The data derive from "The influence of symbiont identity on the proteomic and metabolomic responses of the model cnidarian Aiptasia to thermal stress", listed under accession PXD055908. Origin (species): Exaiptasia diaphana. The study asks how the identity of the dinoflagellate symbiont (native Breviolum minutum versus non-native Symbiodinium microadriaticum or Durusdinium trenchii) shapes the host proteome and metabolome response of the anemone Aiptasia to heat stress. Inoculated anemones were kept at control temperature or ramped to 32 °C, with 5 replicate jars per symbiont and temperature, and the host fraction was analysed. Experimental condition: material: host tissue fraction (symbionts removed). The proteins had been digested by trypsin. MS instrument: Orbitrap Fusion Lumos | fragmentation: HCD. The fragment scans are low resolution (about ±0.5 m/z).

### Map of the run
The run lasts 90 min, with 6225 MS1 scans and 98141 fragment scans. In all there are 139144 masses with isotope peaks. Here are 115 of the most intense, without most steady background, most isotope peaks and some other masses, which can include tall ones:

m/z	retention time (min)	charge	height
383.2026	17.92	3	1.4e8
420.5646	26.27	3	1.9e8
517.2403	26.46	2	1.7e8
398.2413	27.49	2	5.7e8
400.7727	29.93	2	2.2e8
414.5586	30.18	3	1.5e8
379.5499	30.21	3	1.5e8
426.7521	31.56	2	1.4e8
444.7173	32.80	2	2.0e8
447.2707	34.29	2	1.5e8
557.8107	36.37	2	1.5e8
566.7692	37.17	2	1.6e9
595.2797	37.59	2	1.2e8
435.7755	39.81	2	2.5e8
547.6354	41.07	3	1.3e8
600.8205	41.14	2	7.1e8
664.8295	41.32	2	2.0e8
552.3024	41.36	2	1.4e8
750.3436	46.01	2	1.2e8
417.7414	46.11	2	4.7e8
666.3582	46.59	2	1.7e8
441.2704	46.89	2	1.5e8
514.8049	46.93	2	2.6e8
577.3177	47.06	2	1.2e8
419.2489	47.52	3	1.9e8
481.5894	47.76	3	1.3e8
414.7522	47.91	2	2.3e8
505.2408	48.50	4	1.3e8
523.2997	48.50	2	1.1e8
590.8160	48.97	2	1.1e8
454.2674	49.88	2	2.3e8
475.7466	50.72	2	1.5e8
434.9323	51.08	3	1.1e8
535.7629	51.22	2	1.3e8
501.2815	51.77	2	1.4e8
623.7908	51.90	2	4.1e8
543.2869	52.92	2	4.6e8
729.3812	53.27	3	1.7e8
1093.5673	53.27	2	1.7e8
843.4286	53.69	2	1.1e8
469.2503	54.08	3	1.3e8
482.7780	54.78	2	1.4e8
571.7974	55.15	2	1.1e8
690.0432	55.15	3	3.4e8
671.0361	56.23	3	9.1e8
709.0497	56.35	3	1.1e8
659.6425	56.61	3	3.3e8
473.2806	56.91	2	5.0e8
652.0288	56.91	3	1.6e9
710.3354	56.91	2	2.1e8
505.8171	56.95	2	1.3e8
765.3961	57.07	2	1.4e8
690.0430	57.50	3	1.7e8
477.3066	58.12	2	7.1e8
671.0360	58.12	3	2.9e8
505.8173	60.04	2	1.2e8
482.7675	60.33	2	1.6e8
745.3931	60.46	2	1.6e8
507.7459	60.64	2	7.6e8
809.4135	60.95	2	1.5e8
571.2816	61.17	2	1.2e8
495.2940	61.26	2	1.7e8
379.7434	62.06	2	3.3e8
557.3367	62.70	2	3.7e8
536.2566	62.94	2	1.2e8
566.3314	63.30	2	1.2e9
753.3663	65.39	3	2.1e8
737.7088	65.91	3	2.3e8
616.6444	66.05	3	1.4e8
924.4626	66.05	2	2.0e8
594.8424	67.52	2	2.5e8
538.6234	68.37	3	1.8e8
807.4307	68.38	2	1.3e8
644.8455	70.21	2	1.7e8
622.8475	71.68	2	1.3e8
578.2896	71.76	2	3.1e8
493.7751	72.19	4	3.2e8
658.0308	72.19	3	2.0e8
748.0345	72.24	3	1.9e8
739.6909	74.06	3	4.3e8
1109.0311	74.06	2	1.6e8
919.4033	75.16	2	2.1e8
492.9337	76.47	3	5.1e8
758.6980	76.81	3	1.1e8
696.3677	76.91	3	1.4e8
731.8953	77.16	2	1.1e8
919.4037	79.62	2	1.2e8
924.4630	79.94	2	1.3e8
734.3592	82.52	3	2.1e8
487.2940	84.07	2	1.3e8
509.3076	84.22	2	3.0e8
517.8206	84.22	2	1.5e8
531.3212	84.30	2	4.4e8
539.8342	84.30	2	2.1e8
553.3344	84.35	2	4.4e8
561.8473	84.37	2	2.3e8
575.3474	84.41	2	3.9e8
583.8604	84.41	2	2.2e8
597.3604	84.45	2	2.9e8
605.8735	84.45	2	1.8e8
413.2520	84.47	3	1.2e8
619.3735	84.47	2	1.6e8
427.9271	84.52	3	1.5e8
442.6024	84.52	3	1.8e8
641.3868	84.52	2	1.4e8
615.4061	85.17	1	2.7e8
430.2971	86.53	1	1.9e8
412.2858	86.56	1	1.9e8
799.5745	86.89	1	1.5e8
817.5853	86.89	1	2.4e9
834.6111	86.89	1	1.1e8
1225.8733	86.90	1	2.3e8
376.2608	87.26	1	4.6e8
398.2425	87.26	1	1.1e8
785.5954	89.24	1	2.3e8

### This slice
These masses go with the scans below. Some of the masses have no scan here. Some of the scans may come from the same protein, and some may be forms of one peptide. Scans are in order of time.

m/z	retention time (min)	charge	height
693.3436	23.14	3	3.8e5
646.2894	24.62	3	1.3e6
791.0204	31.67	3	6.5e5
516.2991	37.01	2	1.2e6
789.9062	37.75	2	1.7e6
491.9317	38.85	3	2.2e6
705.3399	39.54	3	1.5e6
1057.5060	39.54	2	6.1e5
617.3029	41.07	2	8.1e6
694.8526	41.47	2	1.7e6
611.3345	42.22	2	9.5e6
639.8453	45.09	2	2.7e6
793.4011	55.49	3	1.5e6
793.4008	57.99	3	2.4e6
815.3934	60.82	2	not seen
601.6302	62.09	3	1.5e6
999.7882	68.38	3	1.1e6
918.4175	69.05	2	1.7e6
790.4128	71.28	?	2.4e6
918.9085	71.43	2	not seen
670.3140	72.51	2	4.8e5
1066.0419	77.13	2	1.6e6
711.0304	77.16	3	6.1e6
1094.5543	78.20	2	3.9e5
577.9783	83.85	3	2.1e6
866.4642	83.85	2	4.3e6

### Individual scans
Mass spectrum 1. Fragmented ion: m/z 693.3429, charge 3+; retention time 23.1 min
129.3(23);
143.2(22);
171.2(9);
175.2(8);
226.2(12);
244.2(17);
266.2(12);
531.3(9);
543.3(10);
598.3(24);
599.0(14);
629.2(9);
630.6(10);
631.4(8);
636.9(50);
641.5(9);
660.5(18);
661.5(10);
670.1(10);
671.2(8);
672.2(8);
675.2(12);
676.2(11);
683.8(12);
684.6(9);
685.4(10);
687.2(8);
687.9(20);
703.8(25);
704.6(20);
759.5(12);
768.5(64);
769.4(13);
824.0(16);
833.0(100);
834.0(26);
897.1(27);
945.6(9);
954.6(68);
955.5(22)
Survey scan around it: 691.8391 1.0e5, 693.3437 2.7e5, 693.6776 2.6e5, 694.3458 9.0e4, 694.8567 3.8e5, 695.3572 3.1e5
Rank 1: AVDKEESSSSQGQVDSLRR, strong, 90%
Fragment ions: b_2 at 171.2; y_1 at 175.2; y_4 2+ at 266.2; y_4 at 531.3; b_5 at 543.3; y_17 3+ at 636.9; y_12 2+ at 660.5; b_6 at 672.2; y_13 2+ at 703.8; b_7 or y_14-H2O 2+ at 759.5; y_14 2+ at 768.5; y_15-H2O 2+ at 824.0; y_15 2+ at 833.0; y_16 2+ at 897.1; y_17-H2O 2+ at 945.6; y_17 2+ at 954.6

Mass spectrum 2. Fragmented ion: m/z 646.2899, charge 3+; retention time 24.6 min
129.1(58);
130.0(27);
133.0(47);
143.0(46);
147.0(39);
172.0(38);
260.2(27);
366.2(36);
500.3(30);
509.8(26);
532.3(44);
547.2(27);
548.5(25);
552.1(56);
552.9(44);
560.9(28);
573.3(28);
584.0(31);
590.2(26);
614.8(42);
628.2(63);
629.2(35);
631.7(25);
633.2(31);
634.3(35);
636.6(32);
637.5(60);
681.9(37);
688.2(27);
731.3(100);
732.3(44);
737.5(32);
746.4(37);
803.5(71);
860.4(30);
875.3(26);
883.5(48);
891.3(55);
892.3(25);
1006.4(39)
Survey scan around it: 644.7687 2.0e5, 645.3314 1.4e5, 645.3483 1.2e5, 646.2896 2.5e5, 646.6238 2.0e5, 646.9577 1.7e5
Rank 1: GNC[Carbamidomethyl]NENNKDC[Carbamidomethyl]PSSSIIK, very strong, 99%
Fragment ions: y_1 at 147.0; b_2 at 172.0; y_2 at 260.2; y_7 2+ at 366.2; y_5 at 547.2; y_6 at 634.3; y_12 2+ at 681.9; y_7 at 731.3; y_7 iso1 at 732.3; y_13 2+ at 746.4; y_14 2+ at 803.5; y_15 2+ at 883.5; y_8 at 891.3; y_8 iso1 at 892.3; y_9 at 1006.4

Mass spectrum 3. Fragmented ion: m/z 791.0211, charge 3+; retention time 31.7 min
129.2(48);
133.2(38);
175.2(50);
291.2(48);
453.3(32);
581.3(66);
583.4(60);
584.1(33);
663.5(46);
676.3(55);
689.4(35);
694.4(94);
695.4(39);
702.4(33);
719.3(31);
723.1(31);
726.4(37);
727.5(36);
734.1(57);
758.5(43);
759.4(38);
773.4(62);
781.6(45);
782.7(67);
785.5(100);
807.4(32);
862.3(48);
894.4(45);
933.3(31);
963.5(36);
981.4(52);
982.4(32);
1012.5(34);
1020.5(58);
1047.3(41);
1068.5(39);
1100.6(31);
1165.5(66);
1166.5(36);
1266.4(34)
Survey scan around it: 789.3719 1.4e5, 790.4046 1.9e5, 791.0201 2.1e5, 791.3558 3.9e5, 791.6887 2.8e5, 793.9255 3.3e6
Compared with scan 2, this peptide measures about 434.19 Da heavier. Shifted by that mass: that scan's y_1 to 581.3 (y_4 here), y_2 to 694.4 (y_5 here), y_5 to 981.4 (y_8 here), y_6 to 1068.5 (y_9 here), y_7 to 1165.5 (y_10 here).
Rank 1: GNC[Carbamidomethyl]NENNKDC[Carbamidomethyl]PSSSIIKYDR, very strong, 99%
Fragment ions: y_1 at 175.2; y_3 at 453.3; y_4 at 581.3; y_10 2+ at 583.4; y_11 2+ at 663.5; y_5 at 694.4; y_5 iso1 at 695.4; y_18 3+ at 734.1; b_14 2+ at 782.7; y_6 at 807.4; y_7 at 894.4; y_16 2+ at 963.5; y_8 at 981.4; y_8 iso1 at 982.4; y_17 2+ at 1020.5; y_9 at 1068.5; y_18 2+ at 1100.6; y_10 at 1165.5; y_10 iso1 at 1166.5

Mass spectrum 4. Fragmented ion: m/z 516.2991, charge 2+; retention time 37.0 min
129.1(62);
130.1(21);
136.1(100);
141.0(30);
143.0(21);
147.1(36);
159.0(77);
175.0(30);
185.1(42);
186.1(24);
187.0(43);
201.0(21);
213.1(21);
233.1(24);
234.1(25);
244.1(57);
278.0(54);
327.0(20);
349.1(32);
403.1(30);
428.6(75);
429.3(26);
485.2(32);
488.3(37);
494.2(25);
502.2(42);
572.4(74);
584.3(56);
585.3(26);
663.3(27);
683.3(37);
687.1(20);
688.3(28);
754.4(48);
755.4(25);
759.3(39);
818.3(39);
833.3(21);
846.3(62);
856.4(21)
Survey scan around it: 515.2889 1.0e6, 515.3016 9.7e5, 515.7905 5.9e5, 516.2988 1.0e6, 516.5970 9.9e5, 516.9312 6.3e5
Rank 1: YNAVVIQPK, strong, 95%
Fragment ions: y_1-H2O at 129.1; y_1 at 147.1; y_2 at 244.1; b_2 at 278.0; b_3 at 349.1; y_4 at 485.2; y_5 at 584.3; y_5 iso1 at 585.3; y_6 at 683.3; y_7 at 754.4; y_7 iso1 at 755.4

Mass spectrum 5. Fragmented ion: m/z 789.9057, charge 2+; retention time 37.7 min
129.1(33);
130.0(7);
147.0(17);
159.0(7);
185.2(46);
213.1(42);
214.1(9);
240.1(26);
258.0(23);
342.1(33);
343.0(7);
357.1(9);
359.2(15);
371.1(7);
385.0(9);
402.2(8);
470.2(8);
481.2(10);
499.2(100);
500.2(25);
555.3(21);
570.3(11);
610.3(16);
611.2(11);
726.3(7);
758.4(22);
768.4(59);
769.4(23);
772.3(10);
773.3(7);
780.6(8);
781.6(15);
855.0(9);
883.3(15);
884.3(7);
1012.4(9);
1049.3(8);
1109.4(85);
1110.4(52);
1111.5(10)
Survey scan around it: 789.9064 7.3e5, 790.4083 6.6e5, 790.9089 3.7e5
Rank 1: LVEQPEDPTAPPSAK, very strong, 99%
Fragment ions: y_1-H2O at 129.1; y_1 at 147.0; a_2 at 185.2; b_2 at 213.1; b_3 at 342.1; y_4 at 402.2; b_4 at 470.2; y_5-H2O at 481.2; y_5 at 499.2; y_5 iso1 at 500.2; y_11 2+ at 555.3; y_6 at 570.3; y_12-H2O 2+ at 610.3; y_8 at 768.4; y_8 iso1 at 769.4; prec-H2O 2+ at 780.6; y_9 at 883.3; y_9 iso1 at 884.3; y_10 at 1012.4; y_11 at 1109.4; y_11 iso1 at 1110.4

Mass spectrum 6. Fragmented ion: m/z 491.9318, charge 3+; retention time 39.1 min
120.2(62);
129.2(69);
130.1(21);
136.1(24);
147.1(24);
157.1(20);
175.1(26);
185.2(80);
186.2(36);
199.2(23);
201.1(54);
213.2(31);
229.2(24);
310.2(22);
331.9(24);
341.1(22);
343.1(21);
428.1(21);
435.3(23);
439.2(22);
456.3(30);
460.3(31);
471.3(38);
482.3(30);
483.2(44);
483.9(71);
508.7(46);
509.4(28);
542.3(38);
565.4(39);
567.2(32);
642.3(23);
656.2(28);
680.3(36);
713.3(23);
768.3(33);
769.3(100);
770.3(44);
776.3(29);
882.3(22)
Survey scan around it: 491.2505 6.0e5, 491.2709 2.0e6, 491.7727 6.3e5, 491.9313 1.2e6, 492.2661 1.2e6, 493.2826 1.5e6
Rank 1: none found

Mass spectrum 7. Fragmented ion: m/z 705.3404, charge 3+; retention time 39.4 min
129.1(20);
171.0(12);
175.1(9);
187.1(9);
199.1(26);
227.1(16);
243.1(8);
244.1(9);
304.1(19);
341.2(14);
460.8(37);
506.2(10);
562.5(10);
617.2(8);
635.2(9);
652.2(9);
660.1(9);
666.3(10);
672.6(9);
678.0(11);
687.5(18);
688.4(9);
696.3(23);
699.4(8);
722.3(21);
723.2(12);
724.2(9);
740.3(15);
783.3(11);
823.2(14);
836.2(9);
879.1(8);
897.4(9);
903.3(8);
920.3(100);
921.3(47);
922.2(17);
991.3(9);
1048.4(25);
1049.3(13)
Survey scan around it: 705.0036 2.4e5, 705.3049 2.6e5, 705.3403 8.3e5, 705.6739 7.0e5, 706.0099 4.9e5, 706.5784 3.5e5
Rank 1: LLNPSSQPTQGAPTSESDER, very strong, 99%
Fragment ions: y_1 at 175.1; a_2 at 199.1; b_2 at 227.1; y_2 at 304.1; b_3 at 341.2; y_8 2+ at 460.8; y_4 at 506.2; b_11 2+ at 562.5; y_5-H2O at 617.2; y_5 at 635.2; prec-H2O 3+ at 699.4; y_6 or b_7-H2O at 722.3; b_7 at 740.3; y_7 at 823.2; y_8-NH3 at 903.3; y_8 at 920.3; y_8 iso1 at 921.3; y_9 at 991.3; y_10 at 1048.4; y_10 iso1 at 1049.3

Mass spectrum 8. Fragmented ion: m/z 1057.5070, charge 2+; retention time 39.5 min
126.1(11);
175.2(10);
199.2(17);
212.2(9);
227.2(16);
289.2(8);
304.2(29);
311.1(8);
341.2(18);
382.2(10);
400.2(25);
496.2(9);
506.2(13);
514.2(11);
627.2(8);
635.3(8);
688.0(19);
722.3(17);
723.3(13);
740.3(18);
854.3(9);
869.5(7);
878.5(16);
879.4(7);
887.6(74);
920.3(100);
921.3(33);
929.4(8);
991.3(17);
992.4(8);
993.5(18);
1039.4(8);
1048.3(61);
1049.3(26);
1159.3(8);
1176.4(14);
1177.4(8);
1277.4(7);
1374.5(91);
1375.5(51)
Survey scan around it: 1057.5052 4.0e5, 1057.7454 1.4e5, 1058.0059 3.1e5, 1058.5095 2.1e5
Same neutral mass as scan 7, in a different charge state and at about the same time. Shared peaks include that scan's b_7, y_1, y_2, y_4, y_5, y_8, y_9 and y_10.
Rank 1: LLNPSSQPTQGAPTSESDER, very strong, 99%
Fragment ions: y_1 at 175.2; a_2 at 199.2; b_2 at 227.2; y_2 at 304.2; b_3 at 341.2; y_4 at 506.2; y_5 at 635.3; y_13 2+ at 688.0; y_6 at 722.3; b_7 at 740.3; y_17-H2O 2+ at 878.5; y_17 2+ at 887.6; y_8 at 920.3; y_8 iso1 at 921.3; y_9 at 991.3; y_9 iso1 at 992.4; y_10 at 1048.3; y_10 iso1 at 1049.3; y_11-NH3 at 1159.3; y_11 at 1176.4; y_12 at 1277.4; y_13 at 1374.5; y_13 iso1 at 1375.5

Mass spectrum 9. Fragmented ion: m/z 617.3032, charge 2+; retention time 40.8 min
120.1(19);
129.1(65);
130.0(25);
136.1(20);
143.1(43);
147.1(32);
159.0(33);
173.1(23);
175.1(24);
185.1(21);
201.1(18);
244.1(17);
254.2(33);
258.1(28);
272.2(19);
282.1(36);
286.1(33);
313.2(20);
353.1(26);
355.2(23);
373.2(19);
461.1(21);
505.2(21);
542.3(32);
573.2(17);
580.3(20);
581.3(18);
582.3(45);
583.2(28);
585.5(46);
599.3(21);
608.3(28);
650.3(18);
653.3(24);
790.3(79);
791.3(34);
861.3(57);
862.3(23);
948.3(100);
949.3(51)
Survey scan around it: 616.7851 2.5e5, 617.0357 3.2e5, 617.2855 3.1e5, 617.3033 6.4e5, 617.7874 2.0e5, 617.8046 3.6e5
Rank 1: DGLSAGDIEQTK, strong, 95%
Fragment ions: y_1-H2O at 129.1; y_1 at 147.1; b_2 at 173.1; a_3 at 258.1; b_3 at 286.1; b_4-H2O at 355.2; b_4 at 373.2; y_4 at 505.2; prec-H2O 2+ at 608.3; y_7 at 790.3; y_7 iso1 at 791.3; y_8 at 861.3; y_8 iso1 at 862.3; y_9 at 948.3; y_9 iso1 at 949.3

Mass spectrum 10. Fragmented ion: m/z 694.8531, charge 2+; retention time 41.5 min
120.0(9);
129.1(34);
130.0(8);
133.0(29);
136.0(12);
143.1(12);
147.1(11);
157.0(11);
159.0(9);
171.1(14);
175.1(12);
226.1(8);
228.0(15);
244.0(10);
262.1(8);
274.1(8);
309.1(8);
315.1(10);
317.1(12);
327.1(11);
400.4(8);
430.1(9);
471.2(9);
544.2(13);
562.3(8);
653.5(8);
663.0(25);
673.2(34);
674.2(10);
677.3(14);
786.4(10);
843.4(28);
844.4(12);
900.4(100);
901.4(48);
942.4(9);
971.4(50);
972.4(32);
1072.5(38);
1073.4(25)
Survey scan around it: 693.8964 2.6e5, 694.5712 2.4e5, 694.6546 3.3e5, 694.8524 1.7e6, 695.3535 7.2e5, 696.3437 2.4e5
Rank 1: GVC[Carbamidomethyl]TAGGIENGVVR, very strong, 99%
Fragment ions: a_2 at 129.1; b_2 at 157.0; y_1 at 175.1; y_2 at 274.1; b_3 at 317.1; y_4 at 430.1; b_5-H2O at 471.2; y_5 at 544.2; y_6 at 673.2; y_6 iso1 at 674.2; y_7 at 786.4; y_8 at 843.4; y_8 iso1 at 844.4; y_9 at 900.4; y_9 iso1 at 901.4; b_10-NH3 at 942.4; y_10 at 971.4; y_10 iso1 at 972.4; y_11 at 1072.5; y_11 iso1 at 1073.4

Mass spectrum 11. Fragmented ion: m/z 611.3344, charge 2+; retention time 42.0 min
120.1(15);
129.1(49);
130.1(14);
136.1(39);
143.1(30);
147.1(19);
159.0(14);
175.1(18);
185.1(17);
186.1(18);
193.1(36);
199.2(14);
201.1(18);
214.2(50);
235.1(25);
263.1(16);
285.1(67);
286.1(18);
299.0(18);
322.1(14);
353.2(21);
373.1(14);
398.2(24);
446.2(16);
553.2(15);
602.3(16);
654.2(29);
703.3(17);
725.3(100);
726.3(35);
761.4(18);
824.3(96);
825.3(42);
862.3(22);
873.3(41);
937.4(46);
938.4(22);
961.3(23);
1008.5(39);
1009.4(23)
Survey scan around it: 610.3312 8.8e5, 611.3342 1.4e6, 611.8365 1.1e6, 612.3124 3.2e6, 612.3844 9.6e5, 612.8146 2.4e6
Rank 1: VNALVATYQSR, very strong, 99%
Fragment ions: immonium Y at 136.1; y_1 at 175.1; a_2 at 186.1; b_2 at 214.2; b_3 at 285.1; y_3-NH3 at 373.1; b_4 at 398.2; y_4 at 553.2; prec-H2O 2+ at 602.3; y_5 at 654.2; y_6 at 725.3; y_6 iso1 at 726.3; y_7 at 824.3; y_7 iso1 at 825.3; y_8 at 937.4; y_8 iso1 at 938.4; y_9 at 1008.5; y_9 iso1 at 1009.4

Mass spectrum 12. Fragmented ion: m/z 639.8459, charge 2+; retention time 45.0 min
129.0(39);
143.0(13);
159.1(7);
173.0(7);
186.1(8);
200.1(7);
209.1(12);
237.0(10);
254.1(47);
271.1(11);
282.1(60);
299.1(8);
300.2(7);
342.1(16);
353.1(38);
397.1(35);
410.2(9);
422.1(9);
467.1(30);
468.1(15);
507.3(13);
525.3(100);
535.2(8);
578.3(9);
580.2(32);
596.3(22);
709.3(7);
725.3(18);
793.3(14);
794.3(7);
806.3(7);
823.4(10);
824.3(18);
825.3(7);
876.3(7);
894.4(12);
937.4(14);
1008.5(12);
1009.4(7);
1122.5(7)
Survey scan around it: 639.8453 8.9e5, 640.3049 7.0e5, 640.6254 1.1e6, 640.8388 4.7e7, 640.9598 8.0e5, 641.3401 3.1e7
Relative to scan 11, this peptide measures about 57.02 Da heavier. The peaks in common include scan 11's y_6, y_7, y_8 and y_9. Shifted by that mass: that scan's b_2 to 271.1, b_3 to 342.1.
Rank 1: [Carbamidomethyl]-VNALVATYQSR, moderate, 80%
Fragment ions: a_1 at 129.0; b_2-NH3 at 254.1; b_2 at 271.1; b_3 at 342.1; y_4-H2O at 535.2; b_7-NH3 at 709.3; y_6 at 725.3; y_7-H2O at 806.3; y_7 at 824.3; y_7 iso1 at 825.3; y_8 at 937.4; y_9 at 1008.5; y_9 iso1 at 1009.4; y_10 at 1122.5

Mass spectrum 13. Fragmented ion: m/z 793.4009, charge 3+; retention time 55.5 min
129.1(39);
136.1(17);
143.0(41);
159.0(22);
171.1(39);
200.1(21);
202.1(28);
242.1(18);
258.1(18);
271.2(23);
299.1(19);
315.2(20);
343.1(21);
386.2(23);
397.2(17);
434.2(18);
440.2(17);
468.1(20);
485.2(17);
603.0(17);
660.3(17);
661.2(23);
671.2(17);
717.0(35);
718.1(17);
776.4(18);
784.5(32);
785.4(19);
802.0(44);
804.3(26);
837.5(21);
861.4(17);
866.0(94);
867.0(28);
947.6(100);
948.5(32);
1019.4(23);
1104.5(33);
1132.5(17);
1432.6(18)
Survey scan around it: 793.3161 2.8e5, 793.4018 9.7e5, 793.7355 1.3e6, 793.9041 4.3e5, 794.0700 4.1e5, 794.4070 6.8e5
Rank 1: VASNLYGAGILDEND[Carbamidomethyl]KDTVQAK, very weak, 10% or VASNLYGAGILDE[Carbamidomethyl]NDKDTVQAK, very weak, 10% or VASNLYGAGILDENDKD[Carbamidomethyl]TVQAK, very weak, 5%
The doubt is over which residue is modified.
Fragment ions, assuming the first: y_1-H2O at 129.1; immonium Y at 136.1; a_2 at 143.0; b_2 at 171.1; y_2-H2O at 200.1; b_3 at 258.1; b_5-NH3 at 468.1; b_5 at 485.2; y_10 2+ at 603.0; y_11 2+ at 660.3; y_6 at 661.2; y_12 2+ at 717.0; b_8 at 776.4; y_14 2+ at 802.0; y_15 2+ at 837.5; y_16 2+ at 866.0; y_17 2+ at 947.6; y_20 2+ at 1104.5; y_12 at 1432.6

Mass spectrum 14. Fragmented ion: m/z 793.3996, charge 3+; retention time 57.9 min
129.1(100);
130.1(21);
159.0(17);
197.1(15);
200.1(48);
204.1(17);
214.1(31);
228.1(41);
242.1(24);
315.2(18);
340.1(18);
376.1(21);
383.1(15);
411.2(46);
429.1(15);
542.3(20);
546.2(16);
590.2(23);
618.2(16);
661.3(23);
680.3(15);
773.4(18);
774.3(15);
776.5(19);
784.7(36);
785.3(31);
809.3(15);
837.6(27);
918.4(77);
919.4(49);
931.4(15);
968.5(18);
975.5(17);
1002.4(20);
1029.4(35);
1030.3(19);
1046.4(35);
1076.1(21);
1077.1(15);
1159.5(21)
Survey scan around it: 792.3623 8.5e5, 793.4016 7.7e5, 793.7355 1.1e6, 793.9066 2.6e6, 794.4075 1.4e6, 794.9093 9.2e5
Rank 1: [Carbamidomethyl]-VASNLYGAGILDENDKDTVQAK, weak, 40%
Fragment ions: a_1 or y_1-H2O at 129.1; a_2 or y_2-H2O at 200.1; b_2 at 228.1; b_3 at 315.2; b_4-H2O at 411.2; b_4 at 429.1; b_5 at 542.3; y_5 at 546.2; y_6 at 661.3; y_14 2+ at 773.4; y_15 2+ at 809.3; y_16 2+ at 837.6; y_18 2+ or a_10 at 975.5; y_20 2+ at 1076.1

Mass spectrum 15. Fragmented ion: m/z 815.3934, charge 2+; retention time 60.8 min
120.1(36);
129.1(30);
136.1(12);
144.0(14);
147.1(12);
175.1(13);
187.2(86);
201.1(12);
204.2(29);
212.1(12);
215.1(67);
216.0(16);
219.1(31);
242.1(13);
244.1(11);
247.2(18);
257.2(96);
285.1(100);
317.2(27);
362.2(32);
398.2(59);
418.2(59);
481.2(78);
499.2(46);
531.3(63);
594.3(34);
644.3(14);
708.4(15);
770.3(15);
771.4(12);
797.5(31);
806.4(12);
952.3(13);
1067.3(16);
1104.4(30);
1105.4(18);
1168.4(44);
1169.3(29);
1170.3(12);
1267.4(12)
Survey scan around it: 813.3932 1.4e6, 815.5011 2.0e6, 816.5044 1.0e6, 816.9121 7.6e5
Rank 1: TIFVTDEDATM[Oxidation]ELK picked at isotope +1, very strong, 99%
Fragment ions: immonium F at 120.1; y_1-H2O at 129.1; y_1 at 147.1; a_2 at 187.2; b_2 at 215.1; y_2-H2O at 242.1; b_3 at 362.2; y_6 at 708.4; y_8 at 952.3; y_9 at 1067.3; y_10 at 1168.4; y_10 iso1 at 1169.3; y_11 at 1267.4

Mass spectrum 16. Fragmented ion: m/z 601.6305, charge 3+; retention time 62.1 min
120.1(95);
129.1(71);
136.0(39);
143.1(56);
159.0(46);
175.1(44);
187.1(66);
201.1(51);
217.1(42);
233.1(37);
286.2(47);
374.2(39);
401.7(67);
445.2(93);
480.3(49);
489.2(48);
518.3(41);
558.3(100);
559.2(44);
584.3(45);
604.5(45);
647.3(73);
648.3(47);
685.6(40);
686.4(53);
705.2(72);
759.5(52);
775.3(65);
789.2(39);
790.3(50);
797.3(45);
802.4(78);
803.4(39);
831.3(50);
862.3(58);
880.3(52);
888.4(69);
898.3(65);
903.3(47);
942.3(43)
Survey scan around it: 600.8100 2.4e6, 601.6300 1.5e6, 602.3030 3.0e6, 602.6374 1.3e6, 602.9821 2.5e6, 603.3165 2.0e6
Rank 1: GEVFYTFKDNLDAAGR, very strong, 99%
Fragment ions: immonium F at 120.1; immonium Y at 136.0; a_2 at 159.0; y_1 at 175.1; b_2 at 187.1; b_3 at 286.2; y_4 at 374.2; y_9 2+ at 480.3; y_5 at 489.2; y_11 2+ at 604.5; y_13 2+ at 759.5; y_8 at 831.3

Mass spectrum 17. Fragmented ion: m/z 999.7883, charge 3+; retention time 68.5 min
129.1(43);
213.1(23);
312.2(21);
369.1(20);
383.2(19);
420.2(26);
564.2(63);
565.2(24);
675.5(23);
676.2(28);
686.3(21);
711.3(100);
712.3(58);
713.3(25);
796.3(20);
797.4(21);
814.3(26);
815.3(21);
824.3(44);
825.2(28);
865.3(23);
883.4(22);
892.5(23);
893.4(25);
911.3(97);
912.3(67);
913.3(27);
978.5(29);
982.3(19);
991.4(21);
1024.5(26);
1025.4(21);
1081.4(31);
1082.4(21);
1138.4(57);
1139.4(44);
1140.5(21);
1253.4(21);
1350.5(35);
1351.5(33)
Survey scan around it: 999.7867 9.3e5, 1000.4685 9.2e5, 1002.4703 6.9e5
Rank 1: TPIASTDGASENSGEDNPDGGLSIFGSGSTR picked at isotope +1, very strong, 98%
Fragment ions: b_3 at 312.2; b_4 at 383.2; y_4 at 420.2; y_6 at 564.2; y_6 iso1 at 565.2; y_14 2+ at 676.2; b_7 at 686.3; y_7 at 711.3; y_7 iso1 at 712.3; b_9-H2O at 796.3; b_9 at 814.3; y_8 at 824.3; y_8 iso1 at 825.2; y_18 2+ or b_10-H2O at 883.4; y_9-H2O at 893.4; y_9 at 911.3; y_9 iso1 at 912.3; y_10 at 1024.5; y_10 iso1 at 1025.4; y_11 at 1081.4; y_11 iso1 at 1082.4; y_12 at 1138.4; y_12 iso1 at 1139.4; y_13 at 1253.4; y_14 at 1350.5; y_14 iso1 at 1351.5

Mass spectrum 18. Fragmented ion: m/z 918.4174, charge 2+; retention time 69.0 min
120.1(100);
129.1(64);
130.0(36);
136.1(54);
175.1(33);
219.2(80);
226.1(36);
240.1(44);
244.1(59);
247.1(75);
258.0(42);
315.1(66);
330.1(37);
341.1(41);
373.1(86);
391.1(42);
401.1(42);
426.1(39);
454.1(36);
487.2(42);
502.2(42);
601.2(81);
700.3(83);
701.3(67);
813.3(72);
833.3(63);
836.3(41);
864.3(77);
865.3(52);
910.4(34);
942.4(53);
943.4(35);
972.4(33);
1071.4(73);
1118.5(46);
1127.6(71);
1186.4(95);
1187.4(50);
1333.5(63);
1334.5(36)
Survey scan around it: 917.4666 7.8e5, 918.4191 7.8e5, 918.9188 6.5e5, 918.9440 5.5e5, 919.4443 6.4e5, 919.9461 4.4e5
Rank 1: KDFYFYPENITNGNN, strong, 90%
Fragment ions: immonium F at 120.1; immonium Y at 136.1; b_2-H2O at 226.1; b_2 at 244.1; y_2 at 247.1; b_3-H2O at 373.1; b_3 at 391.1; b_6 at 864.3; b_6 iso1 at 865.3; y_9 at 972.4

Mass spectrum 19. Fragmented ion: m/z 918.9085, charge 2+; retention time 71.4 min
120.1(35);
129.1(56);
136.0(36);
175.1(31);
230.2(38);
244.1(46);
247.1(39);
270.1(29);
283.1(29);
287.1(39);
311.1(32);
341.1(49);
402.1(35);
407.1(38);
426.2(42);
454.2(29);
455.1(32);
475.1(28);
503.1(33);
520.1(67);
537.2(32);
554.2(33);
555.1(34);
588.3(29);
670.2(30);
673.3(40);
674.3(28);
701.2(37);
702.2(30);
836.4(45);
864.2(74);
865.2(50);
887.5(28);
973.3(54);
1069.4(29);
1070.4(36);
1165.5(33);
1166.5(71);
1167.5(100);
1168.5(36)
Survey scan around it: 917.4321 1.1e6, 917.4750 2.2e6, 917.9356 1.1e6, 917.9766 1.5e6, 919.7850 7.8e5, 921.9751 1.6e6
Against scan 18, the neutral mass is about 0.98 Da heavier. The peaks in common include scan 18's b_2, b_6 and y_2.
Rank 1: KDFYFYPENITN[Deamidated]GNN, strong, 90%
Fragment ions: immonium F at 120.1; immonium Y at 136.0; b_2 at 244.1; y_2 at 247.1; y_5 at 520.1; b_4-NH3 at 537.2; b_4 at 554.2; b_5 at 701.2; b_6 at 864.2; b_6 iso1 at 865.2; y_9 at 973.3

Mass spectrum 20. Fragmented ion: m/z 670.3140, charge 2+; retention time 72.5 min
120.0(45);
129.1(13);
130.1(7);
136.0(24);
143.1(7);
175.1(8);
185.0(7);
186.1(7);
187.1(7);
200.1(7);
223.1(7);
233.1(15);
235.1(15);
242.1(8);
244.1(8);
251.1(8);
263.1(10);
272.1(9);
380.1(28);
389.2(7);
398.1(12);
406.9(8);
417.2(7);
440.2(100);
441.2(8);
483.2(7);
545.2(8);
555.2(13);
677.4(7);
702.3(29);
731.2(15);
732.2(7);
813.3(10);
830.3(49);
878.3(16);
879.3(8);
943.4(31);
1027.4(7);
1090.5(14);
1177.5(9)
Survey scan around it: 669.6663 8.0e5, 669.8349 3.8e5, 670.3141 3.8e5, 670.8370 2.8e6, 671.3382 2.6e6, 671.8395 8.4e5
Rank 1: DFAQFWQAGGGR, very strong, 99%
Fragment ions: immonium F at 120.0; y_1 at 175.1; a_2 at 235.1; b_2 at 263.1; y_3-NH3 at 272.1; y_5 at 417.2; y_8 2+ at 440.2; y_6 at 545.2; y_7 at 731.2; y_7 iso1 at 732.2; y_8 at 878.3; y_8 iso1 at 879.3; b_10-H2O at 1090.5

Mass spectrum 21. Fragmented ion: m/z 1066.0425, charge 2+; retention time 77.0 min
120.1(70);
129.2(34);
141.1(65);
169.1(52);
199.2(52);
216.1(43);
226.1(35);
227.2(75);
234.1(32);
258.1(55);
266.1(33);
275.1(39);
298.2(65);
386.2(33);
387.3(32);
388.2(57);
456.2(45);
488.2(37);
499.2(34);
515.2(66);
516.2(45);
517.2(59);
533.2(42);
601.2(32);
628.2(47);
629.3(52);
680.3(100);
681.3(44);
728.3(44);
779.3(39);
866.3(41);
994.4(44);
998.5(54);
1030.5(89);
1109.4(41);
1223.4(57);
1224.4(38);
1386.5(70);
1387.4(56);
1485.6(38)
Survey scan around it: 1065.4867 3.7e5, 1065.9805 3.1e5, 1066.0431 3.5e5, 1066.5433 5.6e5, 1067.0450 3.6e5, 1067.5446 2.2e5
Rank 1: LGFNTLVYNDQSVYEIQK, very strong, 99%
Fragment ions: immonium F at 120.1; y_2 at 275.1; y_3 at 388.2; b_5-H2O at 515.2; y_4 at 517.2; b_5 at 533.2; b_6-H2O at 628.2; y_5 at 680.3; y_5 iso1 at 681.3; b_7-NH3 at 728.3; y_6 at 779.3; y_7 at 866.3; y_8 at 994.4; y_9 at 1109.4; y_10 at 1223.4; y_10 iso1 at 1224.4; y_11 at 1386.5; y_11 iso1 at 1387.4; y_12 at 1485.6

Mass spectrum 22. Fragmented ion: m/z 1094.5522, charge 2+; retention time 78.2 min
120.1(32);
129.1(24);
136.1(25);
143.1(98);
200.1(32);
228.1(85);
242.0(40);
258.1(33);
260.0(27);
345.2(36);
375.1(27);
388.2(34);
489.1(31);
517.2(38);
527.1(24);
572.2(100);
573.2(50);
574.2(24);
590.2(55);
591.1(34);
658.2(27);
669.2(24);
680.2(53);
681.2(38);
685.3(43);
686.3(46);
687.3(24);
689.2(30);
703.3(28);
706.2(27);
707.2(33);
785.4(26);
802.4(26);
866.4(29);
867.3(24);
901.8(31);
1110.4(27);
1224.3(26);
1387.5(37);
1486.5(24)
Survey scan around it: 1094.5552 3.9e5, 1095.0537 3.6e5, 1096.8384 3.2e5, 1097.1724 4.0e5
Compared with scan 21, the neutral mass is about 57.02 Da heavier. Shared peaks include scan 21's y_3, y_4, y_5 and y_7. Moved by the same mass: scan 21's b_5 to 590.2.
Rank 1: [Carbamidomethyl]-LGFNTLVYNDQSVYEIQK, moderate, 70%
Fragment ions: immonium F at 120.1; y_1-H2O at 129.1; immonium Y at 136.1; a_1 at 143.1; a_2 at 200.1; b_2 at 228.1; y_2-NH3 at 258.1; b_3 at 375.1; y_3 at 388.2; b_4 at 489.1; y_4 at 517.2; b_5-H2O at 572.2; b_5-H2O iso1 at 573.2; b_5 at 590.2; y_5 at 680.2; b_6-H2O at 685.3; b_6-NH3 at 686.3; b_6-NH3 iso1 at 687.3; b_6 at 703.3; b_7-NH3 at 785.4; b_7 at 802.4; y_7 at 866.4

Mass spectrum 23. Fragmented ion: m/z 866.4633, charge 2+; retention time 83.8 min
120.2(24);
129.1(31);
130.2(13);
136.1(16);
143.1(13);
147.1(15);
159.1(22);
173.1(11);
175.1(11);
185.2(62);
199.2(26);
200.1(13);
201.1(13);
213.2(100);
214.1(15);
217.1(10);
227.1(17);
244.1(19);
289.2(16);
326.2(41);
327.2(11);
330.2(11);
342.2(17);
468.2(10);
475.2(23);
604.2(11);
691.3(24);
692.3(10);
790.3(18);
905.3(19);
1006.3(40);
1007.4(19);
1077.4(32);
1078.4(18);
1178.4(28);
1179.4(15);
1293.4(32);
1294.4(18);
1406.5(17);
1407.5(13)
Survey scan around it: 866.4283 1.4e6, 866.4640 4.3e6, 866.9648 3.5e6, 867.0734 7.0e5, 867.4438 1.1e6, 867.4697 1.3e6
Rank 1: LVILDTATDVSEWAAK, very strong, 99%
Fragment ions: y_1-H2O at 129.1; y_1 at 147.1; immonium W at 159.1; a_2 at 185.2; b_2 at 213.2; y_3 at 289.2; b_3 at 326.2; y_4 at 475.2; y_5 at 604.2; y_6 at 691.3; y_6 iso1 at 692.3; y_7 at 790.3; y_8 at 905.3; y_9 at 1006.3; y_9 iso1 at 1007.4; y_10 at 1077.4; y_10 iso1 at 1078.4; y_11 at 1178.4; y_11 iso1 at 1179.4; y_12 at 1293.4; y_12 iso1 at 1294.4; y_13 at 1406.5; y_13 iso1 at 1407.5

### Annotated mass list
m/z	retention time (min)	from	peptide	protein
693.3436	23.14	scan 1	AVDKEESSSSQGQVDSLRR	tRNA-binding domain-containing protein (A0A913XPS2)
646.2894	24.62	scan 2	GNC[Carbamidomethyl]NENNKDC[Carbamidomethyl]PSSSIIK	Uncharacterized protein (A0A913YED5)
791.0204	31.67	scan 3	GNC[Carbamidomethyl]NENNKDC[Carbamidomethyl]PSSSIIKYDR	Uncharacterized protein (A0A913YED5)
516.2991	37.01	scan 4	YNAVVIQPK	Metalloendopeptidase (A0A913YJR6)
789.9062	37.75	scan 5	LVEQPEDPTAPPSAK	Glucosamine-6-phosphate isomerase (A0A913XXM3)
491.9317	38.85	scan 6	unknown	-
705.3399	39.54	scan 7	LLNPSSQPTQGAPTSESDER	Caspase-3 (A0A913WTG6)
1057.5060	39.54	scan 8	LLNPSSQPTQGAPTSESDER	Caspase-3 (A0A913WTG6)
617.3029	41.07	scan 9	DGLSAGDIEQTK	Metalloendopeptidase (A0A913YJR6)
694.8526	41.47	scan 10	GVC[Carbamidomethyl]TAGGIENGVVR	tRNA-binding domain-containing protein (A0A913XPS2)
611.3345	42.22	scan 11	VNALVATYQSR	Caspase-3 (A0A913WTG6)
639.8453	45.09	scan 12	[Carbamidomethyl]-VNALVATYQSR (uncertain)	Caspase-3 (A0A913WTG6), if the peptide is right
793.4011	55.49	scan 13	VASNLYGAGILDEND[Carbamidomethyl]KDTVQAK (only a guess)	Caspase-3 (A0A913WTG6), if the peptide is right
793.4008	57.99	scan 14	[Carbamidomethyl]-VASNLYGAGILDENDKDTVQAK (only a guess)	Caspase-3 (A0A913WTG6), if the peptide is right
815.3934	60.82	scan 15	TIFVTDEDATM[Oxidation]ELK picked at isotope +1	Glucosamine-6-phosphate isomerase (A0A913XXM3)
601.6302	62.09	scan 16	GEVFYTFKDNLDAAGR	Metalloendopeptidase (A0A913YJR6)
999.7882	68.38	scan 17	TPIASTDGASENSGEDNPDGGLSIFGSGSTR picked at isotope +1	Caspase-3 (A0A913WTG6)
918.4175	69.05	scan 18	KDFYFYPENITNGNN	Caspase-3 (A0A913WTG6)
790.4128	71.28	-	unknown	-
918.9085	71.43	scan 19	KDFYFYPENITN[Deamidated]GNN	Caspase-3 (A0A913WTG6)
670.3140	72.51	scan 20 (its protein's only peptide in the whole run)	DFAQFWQAGGGR	VWFD domain-containing protein (A0A913X1E2) (rests on one peptide)
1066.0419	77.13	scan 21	LGFNTLVYNDQSVYEIQK	Caspase-3 (A0A913WTG6)
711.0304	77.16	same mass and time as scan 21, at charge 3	LGFNTLVYNDQSVYEIQK	Caspase-3 (A0A913WTG6)
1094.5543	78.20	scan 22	[Carbamidomethyl]-LGFNTLVYNDQSVYEIQK (uncertain)	Caspase-3 (A0A913WTG6), if the peptide is right
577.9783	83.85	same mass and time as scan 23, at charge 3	LVILDTATDVSEWAAK	Glucosamine-6-phosphate isomerase (A0A913XXM3)
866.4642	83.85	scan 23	LVILDTATDVSEWAAK	Glucosamine-6-phosphate isomerase (A0A913XXM3)

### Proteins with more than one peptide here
- Scans 1 and 10: 2 peptides of tRNA-binding domain-containing protein (A0A913XPS2). These scans cover residues 35-53 and 297-310 of its 310 residues.
- Scans 2 and 3: 2 peptides of Uncharacterized protein (A0A913YED5). These scans cover residues 33-52 of its 118 residues.
- Scans 4, 9 and 16: 3 peptides of Metalloendopeptidase (A0A913YJR6). These scans cover residues 63-78, 215-223 and 233-244 of its 285 residues.
- Scans 5, 15 and 23: 3 peptides of Glucosamine-6-phosphate isomerase (A0A913XXM3). These scans cover residues 3-18, 235-248 and 265-279 of its 288 residues.
- Scans 7, 8, 11, 17, 18, 19 and 21: 5 peptides of Caspase-3 (A0A913WTG6). These scans cover residues 85-104, 127-157, 216-233, 370-380 and 401-415 of its 415 residues. Scans 12, 13, 14 and 22 may belong here too.